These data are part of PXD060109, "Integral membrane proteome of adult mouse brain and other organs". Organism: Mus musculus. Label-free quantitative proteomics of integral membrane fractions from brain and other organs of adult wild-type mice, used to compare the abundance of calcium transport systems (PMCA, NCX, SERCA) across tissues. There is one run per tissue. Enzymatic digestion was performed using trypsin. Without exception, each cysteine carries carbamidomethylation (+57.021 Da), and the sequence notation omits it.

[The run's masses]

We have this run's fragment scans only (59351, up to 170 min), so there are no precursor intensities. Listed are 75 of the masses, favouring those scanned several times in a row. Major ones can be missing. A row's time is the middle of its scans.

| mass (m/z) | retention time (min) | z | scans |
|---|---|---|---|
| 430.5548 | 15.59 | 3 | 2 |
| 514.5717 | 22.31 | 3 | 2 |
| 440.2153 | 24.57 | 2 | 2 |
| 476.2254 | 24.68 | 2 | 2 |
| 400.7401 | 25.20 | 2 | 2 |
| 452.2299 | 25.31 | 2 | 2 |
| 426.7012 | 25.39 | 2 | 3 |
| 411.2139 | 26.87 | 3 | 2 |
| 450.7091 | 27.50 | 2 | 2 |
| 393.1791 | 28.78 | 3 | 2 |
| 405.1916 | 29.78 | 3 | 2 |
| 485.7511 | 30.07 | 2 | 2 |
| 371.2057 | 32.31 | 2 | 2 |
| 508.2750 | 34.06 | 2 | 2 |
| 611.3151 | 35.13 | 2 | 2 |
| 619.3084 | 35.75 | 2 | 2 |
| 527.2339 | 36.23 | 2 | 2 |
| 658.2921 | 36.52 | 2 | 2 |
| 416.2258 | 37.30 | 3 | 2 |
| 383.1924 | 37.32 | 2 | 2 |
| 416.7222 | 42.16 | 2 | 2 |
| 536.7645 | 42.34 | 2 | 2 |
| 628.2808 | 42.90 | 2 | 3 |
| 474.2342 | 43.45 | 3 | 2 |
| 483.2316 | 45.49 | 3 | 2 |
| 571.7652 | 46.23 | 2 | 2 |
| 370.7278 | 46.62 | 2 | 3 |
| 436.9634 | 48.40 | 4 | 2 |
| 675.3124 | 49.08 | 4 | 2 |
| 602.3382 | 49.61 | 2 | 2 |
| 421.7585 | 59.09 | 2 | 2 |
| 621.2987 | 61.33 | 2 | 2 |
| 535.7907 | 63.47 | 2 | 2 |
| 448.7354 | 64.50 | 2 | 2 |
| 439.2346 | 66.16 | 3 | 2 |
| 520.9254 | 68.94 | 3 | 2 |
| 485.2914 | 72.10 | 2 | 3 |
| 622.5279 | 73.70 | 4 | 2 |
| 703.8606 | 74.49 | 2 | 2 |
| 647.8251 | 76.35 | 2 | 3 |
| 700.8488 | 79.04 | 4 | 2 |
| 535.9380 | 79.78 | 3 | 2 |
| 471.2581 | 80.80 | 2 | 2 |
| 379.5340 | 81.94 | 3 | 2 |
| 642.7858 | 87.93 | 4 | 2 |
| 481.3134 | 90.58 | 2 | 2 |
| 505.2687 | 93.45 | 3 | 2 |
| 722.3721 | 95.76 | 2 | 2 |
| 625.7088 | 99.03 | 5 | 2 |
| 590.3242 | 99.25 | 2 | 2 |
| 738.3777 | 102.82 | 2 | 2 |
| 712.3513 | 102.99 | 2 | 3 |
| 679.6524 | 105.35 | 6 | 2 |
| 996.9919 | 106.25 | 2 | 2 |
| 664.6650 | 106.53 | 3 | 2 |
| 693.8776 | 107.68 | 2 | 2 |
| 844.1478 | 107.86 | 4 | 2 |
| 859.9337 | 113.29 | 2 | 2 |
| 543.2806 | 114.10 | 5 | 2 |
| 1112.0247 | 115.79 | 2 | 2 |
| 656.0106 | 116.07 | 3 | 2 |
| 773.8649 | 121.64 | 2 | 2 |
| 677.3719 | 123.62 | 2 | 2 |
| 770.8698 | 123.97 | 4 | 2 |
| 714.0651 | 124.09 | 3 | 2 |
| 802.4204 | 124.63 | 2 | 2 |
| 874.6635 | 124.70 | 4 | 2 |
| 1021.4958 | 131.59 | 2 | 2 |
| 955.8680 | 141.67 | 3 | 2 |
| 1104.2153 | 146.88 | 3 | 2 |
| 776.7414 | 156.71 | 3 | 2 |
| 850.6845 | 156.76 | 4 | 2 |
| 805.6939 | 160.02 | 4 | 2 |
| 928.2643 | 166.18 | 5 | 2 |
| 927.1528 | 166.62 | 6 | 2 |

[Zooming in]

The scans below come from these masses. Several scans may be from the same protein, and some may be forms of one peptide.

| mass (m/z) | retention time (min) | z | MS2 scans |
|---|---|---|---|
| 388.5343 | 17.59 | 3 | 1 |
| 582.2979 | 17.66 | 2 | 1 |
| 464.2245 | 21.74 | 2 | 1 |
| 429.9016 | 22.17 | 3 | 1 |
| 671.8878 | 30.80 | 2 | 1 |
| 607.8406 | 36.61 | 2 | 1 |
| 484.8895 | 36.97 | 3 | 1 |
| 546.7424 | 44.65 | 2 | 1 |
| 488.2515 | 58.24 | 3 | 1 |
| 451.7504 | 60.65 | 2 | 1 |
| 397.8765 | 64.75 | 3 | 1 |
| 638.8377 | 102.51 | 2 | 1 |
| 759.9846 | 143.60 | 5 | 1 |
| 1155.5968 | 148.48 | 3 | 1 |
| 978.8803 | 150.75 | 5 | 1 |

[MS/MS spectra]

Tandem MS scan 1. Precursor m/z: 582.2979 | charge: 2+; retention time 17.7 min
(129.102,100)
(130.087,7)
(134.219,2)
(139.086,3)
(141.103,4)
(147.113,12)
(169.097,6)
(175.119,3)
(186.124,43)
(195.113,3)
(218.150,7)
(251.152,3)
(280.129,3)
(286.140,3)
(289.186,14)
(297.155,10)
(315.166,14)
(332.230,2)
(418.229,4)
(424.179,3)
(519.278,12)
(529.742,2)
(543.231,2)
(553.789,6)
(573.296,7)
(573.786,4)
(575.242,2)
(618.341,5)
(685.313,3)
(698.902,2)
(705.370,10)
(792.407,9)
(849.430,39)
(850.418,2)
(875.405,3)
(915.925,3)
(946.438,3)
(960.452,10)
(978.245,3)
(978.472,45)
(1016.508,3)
Top hit: GKEGSSVTEAAK
ID confidence: 99%
From: Band 4.1-like protein 3 (Epb41l3, Q9WV92)
What each peak is:
129.102	y1-H2O
130.087	y1-NH3
147.113	y1
169.097	b2-NH3
186.124	b2
218.150	y2
289.186	y3
297.155	b3-H2O
315.166	b3
418.229	y4
519.278	y5
553.789	y11^2
573.296	p-H2O^2
573.786	p-NH3^2
618.341	y6
705.370	y7
792.407	y8
849.430	y9
875.405	b9
946.438	b10
960.452	y10-H2O
978.472	y10

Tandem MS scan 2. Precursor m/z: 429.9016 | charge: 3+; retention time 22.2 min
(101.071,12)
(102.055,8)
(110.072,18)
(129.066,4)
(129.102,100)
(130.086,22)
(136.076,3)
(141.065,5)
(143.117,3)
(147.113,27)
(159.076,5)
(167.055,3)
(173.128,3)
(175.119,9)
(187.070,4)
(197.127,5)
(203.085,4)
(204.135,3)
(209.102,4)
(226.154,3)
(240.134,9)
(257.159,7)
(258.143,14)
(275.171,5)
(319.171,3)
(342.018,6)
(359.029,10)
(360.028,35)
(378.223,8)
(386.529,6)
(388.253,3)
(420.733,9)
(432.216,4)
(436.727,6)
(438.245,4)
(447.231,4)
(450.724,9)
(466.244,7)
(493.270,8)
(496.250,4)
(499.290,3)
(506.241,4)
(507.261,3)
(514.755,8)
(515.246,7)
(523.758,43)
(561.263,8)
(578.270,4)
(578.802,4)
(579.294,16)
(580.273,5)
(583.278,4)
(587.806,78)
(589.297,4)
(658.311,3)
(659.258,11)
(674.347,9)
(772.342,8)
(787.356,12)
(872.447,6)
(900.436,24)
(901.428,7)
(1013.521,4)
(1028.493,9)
Top hit: IKDREEEIQK
ID confidence: 99%
From: Golgin subfamily A member 5 (Golga5, Q9QYE6)
What each peak is:
101.071	imm Q
102.055	imm E
129.102	y1-H2O
130.086	y1-NH3
147.113	y1
257.159	b4^2
258.143	y2-NH3
275.171	y2
388.253	y3
450.724	b7^2
466.244	y7^2
499.290	y4-H2O
507.261	b8^2
514.755	y8-H2O^2
515.246	y8-NH3^2
523.758	y8^2
578.802	y9-H2O^2
579.294	y9-NH3^2
587.806	y9^2
872.447	a7
900.436	b7
1013.521	b8
1028.493	y8-H2O

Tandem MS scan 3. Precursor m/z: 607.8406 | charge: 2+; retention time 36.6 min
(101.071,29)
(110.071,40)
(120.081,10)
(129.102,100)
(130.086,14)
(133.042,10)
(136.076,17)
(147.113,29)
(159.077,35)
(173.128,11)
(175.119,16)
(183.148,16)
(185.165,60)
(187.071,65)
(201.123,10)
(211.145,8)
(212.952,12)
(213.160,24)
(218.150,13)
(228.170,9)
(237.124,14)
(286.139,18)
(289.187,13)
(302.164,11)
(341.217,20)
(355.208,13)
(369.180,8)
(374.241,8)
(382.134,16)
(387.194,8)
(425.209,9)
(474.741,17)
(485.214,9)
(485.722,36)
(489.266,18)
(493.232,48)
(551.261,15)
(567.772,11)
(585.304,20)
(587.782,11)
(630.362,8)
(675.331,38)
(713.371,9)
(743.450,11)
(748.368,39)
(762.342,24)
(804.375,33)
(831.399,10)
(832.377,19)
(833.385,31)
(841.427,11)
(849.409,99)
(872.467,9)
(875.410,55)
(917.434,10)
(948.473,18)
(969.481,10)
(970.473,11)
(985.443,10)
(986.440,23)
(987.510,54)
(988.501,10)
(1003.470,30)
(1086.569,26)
Top hit: KVDELQQQVK
ID confidence: 99%
From: Golgin subfamily A member 5 (Golga5, Q9QYE6)
What each peak is:
101.071	imm Q
129.102	y1-H2O
130.086	y1-NH3
147.113	y1
211.145	b2-NH3
228.170	b2
374.241	y3
630.362	y5
713.371	b6
743.450	y6
841.427	b7
872.467	y7
969.481	b8
970.473	y8-NH3
987.510	y8
1086.569	y9
Probably mixed in: IVQAEGEAEAAK (2+), giving b2 213.160, y2 218.150, y3 289.187, b3 341.217, y5 489.266, y7 675.331, y8 804.375, y9 875.410, y10 1003.470

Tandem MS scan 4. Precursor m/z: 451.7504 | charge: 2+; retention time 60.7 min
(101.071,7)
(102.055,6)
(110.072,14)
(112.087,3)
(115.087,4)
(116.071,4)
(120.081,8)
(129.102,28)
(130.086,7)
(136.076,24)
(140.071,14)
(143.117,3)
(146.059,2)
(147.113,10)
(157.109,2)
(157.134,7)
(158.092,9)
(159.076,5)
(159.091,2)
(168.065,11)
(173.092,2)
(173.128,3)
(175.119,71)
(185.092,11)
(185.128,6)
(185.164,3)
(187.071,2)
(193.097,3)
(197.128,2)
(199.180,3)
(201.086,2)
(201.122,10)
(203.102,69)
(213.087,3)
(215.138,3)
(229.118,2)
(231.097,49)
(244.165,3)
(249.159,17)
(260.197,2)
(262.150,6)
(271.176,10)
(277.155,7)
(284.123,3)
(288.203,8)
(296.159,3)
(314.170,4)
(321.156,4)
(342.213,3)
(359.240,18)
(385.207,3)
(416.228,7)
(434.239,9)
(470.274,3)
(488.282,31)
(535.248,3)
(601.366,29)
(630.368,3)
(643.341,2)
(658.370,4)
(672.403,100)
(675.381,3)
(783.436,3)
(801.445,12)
Top hit: TEALEALR
ID confidence: 99%
From: Golgin subfamily A member 5 (Golga5, Q9QYE6)
What each peak is:
102.055	imm E
112.087	imm R-NH3
157.109	y1-H2O
157.134	int. AL-CO
158.092	y1-NH3
173.092	int. EA-CO
175.119	y1
185.128	int. AL
201.086	int. EA
203.102	a2
213.087	b2-H2O
231.097	b2
271.176	y2-NH3
284.123	b3-H2O
288.203	y2
296.159	int. EAL-H2O
314.170	int. EAL
342.213	y3-NH3
359.240	y3
385.207	int. ALEA
470.274	y4-H2O
488.282	y4
601.366	y5
672.403	y6
783.436	y7-H2O
801.445	y7

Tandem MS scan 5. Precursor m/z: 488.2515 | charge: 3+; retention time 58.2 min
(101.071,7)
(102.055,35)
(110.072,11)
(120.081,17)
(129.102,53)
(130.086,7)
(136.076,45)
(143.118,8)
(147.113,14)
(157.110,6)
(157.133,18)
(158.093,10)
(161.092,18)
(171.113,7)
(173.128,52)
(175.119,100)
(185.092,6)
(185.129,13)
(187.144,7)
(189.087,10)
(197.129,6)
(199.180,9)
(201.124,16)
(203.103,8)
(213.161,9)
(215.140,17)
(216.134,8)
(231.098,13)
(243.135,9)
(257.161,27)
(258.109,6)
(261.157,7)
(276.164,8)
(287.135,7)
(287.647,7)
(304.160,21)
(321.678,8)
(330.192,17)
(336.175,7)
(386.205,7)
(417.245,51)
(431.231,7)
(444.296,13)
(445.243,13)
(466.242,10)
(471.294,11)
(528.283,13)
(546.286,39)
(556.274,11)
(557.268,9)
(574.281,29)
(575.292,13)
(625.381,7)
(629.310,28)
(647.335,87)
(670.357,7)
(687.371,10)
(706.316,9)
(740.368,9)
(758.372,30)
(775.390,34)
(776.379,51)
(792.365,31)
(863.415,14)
Top hit: TSKQELETELER
ID confidence: 99%
From: Golgin subfamily A member 5 (Golga5, Q9QYE6)
What each peak is:
101.071	imm Q
102.055	imm E
157.110	y1-H2O
158.093	y1-NH3
161.092	a2
175.119	y1
189.087	b2
203.103	int. ET-CO
215.140	int. EL-CO
216.134	int. SK
231.098	int. ET
243.135	int. EL
257.161	int. KQ
258.109	int. QE
287.135	y2-NH3
287.647	b5^2
304.160	y2
386.205	int. KQE
417.245	y3
445.243	b4
528.283	y4-H2O
546.286	y4
556.274	b5-H2O
557.268	b5-NH3
574.281	b5
629.310	y10-NH3^2
647.335	y5
687.371	b6
758.372	y6-H2O
776.379	y6

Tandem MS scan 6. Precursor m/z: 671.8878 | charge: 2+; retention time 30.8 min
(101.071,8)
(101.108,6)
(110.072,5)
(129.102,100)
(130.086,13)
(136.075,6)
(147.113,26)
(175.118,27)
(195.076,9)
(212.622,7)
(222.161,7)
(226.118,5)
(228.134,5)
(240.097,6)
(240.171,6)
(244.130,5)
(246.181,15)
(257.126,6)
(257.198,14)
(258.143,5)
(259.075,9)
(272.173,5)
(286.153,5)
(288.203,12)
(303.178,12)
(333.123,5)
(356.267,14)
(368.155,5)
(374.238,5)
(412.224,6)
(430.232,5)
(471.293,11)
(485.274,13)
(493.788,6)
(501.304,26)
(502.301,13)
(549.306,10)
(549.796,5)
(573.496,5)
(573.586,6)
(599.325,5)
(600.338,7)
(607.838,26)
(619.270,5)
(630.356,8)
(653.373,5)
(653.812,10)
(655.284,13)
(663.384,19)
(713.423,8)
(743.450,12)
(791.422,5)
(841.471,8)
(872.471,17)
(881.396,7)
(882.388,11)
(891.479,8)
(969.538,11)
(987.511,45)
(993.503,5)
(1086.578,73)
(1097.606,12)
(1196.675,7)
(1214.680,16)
Relative to scan 3, the neutral mass is about 128.09 Da heavier. The peaks in common include scan 3's y1, y3, y5, y6, y7, y8 and y9. Moved by the same mass: that scan's b2 to 356.267 (b3 here), b6 to 841.471 (b7 here), b7 to 969.538 (b8 here).
Top hit: KKVDELQQQVK
ID confidence: 99%
From: Golgin subfamily A member 5 (Golga5, Q9QYE6)
What each peak is:
101.071	imm Q
101.108	a1
129.102	y1-H2O
130.086	y1-NH3
147.113	y1
228.134	int. QV
240.171	b2-NH3
246.181	y2
257.126	int. QQ
257.198	b2
356.267	b3
374.238	y3
471.293	b4
485.274	b8^2
502.301	y4
549.306	b9^2
599.325	y10-NH3^2
600.338	b5
607.838	y10^2
630.356	y5
663.384	p-NH3^2
713.423	b6
743.450	y6
841.471	b7
872.471	y7
969.538	b8
987.511	y8
1086.578	y9
1097.606	b9
1196.675	b10
1214.680	y10

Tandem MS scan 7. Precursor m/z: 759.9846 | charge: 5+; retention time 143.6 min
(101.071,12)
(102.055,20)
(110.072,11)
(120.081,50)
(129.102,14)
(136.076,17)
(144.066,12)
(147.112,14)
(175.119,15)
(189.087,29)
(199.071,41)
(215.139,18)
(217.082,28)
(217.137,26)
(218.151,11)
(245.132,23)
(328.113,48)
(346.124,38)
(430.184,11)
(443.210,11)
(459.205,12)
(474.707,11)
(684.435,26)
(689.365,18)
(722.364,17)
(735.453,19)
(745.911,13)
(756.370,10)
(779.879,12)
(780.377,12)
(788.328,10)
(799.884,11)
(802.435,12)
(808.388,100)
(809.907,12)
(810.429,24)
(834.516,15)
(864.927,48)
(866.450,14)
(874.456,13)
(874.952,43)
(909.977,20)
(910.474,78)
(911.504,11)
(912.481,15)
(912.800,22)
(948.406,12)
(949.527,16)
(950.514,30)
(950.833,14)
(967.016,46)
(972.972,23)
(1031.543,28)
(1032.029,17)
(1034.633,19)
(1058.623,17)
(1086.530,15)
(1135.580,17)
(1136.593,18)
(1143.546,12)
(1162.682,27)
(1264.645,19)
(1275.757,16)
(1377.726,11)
Top hit: no reliable match

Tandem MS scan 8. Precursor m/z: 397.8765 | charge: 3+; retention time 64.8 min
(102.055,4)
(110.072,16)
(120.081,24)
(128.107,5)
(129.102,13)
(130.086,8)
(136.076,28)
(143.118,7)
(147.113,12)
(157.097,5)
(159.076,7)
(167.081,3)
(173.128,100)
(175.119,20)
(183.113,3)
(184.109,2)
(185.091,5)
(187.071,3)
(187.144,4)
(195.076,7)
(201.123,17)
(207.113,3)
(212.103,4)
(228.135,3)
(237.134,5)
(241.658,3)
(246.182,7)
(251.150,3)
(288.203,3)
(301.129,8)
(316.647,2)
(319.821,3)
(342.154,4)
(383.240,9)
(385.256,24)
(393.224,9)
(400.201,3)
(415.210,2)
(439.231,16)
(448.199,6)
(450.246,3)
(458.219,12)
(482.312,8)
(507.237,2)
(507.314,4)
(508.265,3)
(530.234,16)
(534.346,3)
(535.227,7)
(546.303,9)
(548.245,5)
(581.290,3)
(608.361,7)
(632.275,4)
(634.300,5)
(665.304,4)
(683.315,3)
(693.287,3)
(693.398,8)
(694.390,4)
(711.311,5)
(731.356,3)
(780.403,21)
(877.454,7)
Top hit: SLNPSFYHVK
ID confidence: 99%
From: Serine protease 30 (Prss30, Q9QYZ9)
What each peak is:
110.072	imm H
120.081	imm F
129.102	y1-H2O
130.086	y1-NH3
136.076	imm Y
147.113	y1
157.097	int. PS-CO
167.081	int. PS-H2O
173.128	a2
183.113	b2-H2O
184.109	int. NP-CO
185.091	int. PS
201.123	b2
212.103	int. NP
228.135	int. LN
237.134	int. HV
246.182	y2
301.129	int. YH
383.240	y3
400.201	int. YHV
439.231	y7^2
448.199	int. FYH
535.227	int. SFYH
546.303	y4
780.403	y6
877.454	y7

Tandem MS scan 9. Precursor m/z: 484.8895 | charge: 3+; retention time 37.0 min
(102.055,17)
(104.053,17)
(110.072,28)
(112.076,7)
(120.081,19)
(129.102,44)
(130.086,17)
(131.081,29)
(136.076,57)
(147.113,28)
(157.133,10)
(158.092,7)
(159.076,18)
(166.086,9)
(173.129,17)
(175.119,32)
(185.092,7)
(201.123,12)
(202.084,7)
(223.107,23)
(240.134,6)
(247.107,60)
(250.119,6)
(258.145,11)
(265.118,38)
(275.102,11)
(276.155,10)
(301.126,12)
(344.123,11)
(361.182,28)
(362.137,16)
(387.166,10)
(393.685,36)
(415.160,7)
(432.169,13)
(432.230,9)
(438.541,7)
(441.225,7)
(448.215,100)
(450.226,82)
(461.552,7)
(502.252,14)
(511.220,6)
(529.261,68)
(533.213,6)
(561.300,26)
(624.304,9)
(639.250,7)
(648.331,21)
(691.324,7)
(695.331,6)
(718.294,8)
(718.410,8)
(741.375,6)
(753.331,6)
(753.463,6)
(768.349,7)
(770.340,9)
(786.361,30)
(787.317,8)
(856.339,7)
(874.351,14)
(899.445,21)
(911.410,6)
Top hit: MYHTQGSSLSGER
ID confidence: 99%
From: Serine protease 30 (Prss30, Q9QYZ9)
What each peak is:
102.055	imm E
104.053	imm M
110.072	imm H
136.076	imm Y
158.092	y1-NH3
175.119	y1
240.134	int. LSG-H2O
258.145	int. LSG
361.182	y3
432.169	b3
448.215	y4
533.213	b4
561.300	y5
648.331	y6
718.294	b6
787.317	b7-H2O
874.351	b8-H2O

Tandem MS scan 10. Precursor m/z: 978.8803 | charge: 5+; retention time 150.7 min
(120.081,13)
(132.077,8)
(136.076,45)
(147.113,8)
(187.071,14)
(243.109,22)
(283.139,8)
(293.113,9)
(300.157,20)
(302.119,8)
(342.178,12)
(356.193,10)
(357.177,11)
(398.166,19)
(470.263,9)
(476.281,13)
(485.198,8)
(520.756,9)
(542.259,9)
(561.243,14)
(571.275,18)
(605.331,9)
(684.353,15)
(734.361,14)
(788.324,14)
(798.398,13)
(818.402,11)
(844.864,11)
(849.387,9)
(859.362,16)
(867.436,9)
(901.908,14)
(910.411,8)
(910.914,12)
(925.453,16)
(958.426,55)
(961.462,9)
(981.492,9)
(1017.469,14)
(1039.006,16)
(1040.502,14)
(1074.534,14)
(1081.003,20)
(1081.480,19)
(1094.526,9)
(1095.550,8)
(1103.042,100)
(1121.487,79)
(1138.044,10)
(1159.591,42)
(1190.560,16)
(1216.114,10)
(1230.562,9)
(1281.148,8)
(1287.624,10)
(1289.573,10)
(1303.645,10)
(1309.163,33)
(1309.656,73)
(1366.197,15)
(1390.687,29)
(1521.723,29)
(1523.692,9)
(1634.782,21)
Top hit: none found

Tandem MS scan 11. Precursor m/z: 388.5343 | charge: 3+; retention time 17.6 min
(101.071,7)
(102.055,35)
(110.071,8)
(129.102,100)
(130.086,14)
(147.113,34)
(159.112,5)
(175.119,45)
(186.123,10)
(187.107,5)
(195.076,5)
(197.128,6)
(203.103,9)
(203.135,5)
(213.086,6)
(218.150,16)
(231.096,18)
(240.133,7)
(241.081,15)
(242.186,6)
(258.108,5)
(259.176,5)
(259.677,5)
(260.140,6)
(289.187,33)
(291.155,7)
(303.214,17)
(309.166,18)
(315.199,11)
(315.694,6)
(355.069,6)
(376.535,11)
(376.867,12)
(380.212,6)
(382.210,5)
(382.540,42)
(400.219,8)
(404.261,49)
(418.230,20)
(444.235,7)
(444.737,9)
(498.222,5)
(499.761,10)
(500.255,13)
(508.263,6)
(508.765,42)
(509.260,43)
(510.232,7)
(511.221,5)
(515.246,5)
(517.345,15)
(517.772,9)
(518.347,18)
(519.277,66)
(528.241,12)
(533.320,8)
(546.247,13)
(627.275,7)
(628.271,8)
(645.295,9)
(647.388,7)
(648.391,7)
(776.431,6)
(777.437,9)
The same neutral mass as scan 1, at another charge and at about the same time. Shared peaks include that scan's b2, y1, y2, y3, y4 and y5.
Top hit: GKEGSSVTEAAK
ID confidence: 99%
From: Band 4.1-like protein 3 (Epb41l3, Q9WV92)
What each peak is:
102.055	imm E
129.102	y1-H2O
130.086	y1-NH3
147.113	y1
186.123	b2
218.150	y2
260.140	y5^2
289.187	y3
400.219	y4-H2O
418.230	y4
519.277	y5
528.241	b6-H2O
546.247	b6

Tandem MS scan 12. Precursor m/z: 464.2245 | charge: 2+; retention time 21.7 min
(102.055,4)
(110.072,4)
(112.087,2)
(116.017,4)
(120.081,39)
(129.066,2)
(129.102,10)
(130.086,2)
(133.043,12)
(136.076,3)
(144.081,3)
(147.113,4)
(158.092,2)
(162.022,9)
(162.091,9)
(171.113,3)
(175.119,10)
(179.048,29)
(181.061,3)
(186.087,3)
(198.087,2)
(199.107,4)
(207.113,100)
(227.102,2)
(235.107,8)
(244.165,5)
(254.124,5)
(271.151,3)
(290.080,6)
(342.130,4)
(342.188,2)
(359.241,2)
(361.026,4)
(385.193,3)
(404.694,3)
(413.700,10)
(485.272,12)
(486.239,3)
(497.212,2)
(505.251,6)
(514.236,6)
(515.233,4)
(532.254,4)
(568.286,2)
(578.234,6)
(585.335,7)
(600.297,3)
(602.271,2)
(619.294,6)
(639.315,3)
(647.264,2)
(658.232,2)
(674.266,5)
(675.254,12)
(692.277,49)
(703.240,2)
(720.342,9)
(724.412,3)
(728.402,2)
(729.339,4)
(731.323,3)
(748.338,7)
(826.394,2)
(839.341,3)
Top hit: TPEDPGSPK
ID confidence: 90%
From: Solute carrier family 23 member 1 (Slc23a1, Q9Z2J0)
What each peak is:
102.055	imm E
129.102	y1-H2O
130.086	y1-NH3
147.113	y1
171.113	a2
199.107	b2
244.165	y2
404.694	y8-H2O^2
413.700	y8^2
485.272	y5
600.297	y6
729.339	y7
826.394	y8

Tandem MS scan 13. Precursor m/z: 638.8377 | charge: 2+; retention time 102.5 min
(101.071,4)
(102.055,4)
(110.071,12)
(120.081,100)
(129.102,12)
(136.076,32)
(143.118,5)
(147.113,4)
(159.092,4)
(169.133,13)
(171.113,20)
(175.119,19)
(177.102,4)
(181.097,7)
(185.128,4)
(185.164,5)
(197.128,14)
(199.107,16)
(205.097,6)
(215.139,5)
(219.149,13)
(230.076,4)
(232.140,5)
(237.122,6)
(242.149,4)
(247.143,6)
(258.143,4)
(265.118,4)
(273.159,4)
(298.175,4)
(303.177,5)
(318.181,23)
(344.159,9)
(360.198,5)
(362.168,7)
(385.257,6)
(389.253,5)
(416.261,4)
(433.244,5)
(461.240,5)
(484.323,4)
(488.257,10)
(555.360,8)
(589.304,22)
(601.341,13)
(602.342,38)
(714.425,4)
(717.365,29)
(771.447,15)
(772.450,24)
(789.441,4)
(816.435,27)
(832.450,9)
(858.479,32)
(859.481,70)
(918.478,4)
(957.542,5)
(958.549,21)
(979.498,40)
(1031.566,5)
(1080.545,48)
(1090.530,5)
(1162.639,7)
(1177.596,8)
Top hit: VPTYVDWIQR
ID confidence: 99%
From: Serine protease 30 (Prss30, Q9QYZ9)
What each peak is:
101.071	imm Q
136.076	imm Y
159.092	imm W
169.133	a2
175.119	y1
197.128	b2
298.175	b3
303.177	y2
344.159	int. PTY-H2O
362.168	int. PTY
416.261	y3
433.244	a4
461.240	b4
589.304	y9^2
602.342	y4
717.365	y5
816.435	y6
979.498	y7
1080.545	y8
1177.596	y9
Probably mixed in: LGFVSGLIQQGR (2+), giving b2 171.113, y2 232.140, b3 318.181, y3 360.198, y4 488.257, y5 601.341, y6 714.425, y7 771.447, y8 858.479, y9 957.542

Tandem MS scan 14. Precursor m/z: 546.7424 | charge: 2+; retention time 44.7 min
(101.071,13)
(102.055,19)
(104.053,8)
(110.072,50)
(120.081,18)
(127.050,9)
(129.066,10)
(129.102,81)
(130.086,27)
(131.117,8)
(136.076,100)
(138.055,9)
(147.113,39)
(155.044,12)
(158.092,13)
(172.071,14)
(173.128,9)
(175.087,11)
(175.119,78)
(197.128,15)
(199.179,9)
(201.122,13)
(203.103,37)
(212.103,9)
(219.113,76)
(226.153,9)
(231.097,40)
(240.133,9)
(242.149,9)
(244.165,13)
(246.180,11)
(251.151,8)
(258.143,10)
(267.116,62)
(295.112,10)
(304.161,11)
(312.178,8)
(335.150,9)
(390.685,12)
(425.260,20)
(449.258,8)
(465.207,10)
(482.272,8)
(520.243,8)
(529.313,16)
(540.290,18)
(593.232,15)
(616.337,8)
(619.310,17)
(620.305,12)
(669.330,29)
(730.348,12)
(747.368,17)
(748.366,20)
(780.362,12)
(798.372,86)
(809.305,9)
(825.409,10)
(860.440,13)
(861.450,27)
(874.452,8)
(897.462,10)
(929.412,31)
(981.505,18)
Top hit: YMEEDLHR
ID confidence: 99%
From: Golgin subfamily A member 5 (Golga5, Q9QYE6)
What each peak is:
102.055	imm E
104.053	imm M
110.072	imm H
136.076	imm Y
158.092	y1-NH3
175.119	y1
251.151	int. LH
267.116	a2
295.112	b2
312.178	y2
390.685	y6-H2O^2
425.260	y3
465.207	y7^2
540.290	y4
669.330	y5
780.362	y6-H2O
798.372	y6
929.412	y7

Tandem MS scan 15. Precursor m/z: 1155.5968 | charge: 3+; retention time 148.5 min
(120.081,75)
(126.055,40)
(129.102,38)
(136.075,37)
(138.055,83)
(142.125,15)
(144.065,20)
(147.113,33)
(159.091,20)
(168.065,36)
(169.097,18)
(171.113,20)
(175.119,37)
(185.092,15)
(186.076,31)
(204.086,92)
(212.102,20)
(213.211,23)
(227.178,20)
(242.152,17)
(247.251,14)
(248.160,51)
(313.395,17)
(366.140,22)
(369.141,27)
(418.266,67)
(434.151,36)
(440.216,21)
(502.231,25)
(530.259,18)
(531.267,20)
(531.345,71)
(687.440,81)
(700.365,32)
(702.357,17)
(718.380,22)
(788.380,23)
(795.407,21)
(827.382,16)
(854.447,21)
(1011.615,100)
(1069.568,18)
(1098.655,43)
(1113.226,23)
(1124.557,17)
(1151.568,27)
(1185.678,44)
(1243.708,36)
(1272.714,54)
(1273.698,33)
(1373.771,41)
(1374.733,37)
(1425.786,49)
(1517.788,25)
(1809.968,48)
Top hit: GIFTEGICCIIAGLLGTGNGSTSSSPNIGVLGITK
ID confidence: 90%
From: Solute carrier family 23 member 1 (Slc23a1, Q9Z2J0)
What each peak is:
120.081	imm F
129.102	y1-H2O
147.113	y1
171.113	b2
185.092	int. SP
212.102	int. PN
242.152	int. IAG
248.160	y2
418.266	y4
434.151	int. ICC
530.259	b5-H2O
531.345	y5
687.440	y7
700.365	b7-H2O
718.380	b7
1011.615	y10
1098.655	y11
1185.678	y12
1272.714	y13
1373.771	y14
1517.788	y16

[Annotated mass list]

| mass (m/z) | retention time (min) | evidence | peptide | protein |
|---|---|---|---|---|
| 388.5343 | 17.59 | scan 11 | GKEGSSVTEAAK | Epb41l3 |
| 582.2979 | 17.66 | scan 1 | GKEGSSVTEAAK | Epb41l3 |
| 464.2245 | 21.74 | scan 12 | TPEDPGSPK | Slc23a1 |
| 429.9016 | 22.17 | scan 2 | IKDREEEIQK | Golga5 |
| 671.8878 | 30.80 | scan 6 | KKVDELQQQVK | Golga5 |
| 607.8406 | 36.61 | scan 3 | KVDELQQQVK | Golga5 |
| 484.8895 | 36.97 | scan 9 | MYHTQGSSLSGER | Prss30 |
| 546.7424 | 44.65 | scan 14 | YMEEDLHR | Golga5 |
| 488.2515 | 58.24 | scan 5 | TSKQELETELER | Golga5 |
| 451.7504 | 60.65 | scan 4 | TEALEALR | Golga5 |
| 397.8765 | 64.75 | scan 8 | SLNPSFYHVK | Prss30 |
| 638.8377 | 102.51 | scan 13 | VPTYVDWIQR | Prss30 |
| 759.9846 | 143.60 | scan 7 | no label | - |
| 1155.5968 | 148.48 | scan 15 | GIFTEGICCIIAGLLGTGNGSTSSSPNIGVLGITK | Slc23a1 |
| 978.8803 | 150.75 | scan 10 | no label | - |

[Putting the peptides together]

- Scans 2, 3, 4, 5, 6 and 14: 6 peptides of Golgin subfamily A member 5 (Golga5, Q9QYE6). These scans cover residues 317-324, 403-413, 524-535, 542-549 and 558-567 of its 729 residues.
- Scans 8, 9 and 13: 3 peptides of Serine protease 30 (Prss30, Q9QYZ9). These scans cover residues 83-92, 194-206 and 265-274 of its 310 residues.
- Scans 12 and 15: 2 peptides of Solute carrier family 23 member 1 (Slc23a1, Q9Z2J0). These scans cover residues 3-11 and 366-400 of its 605 residues.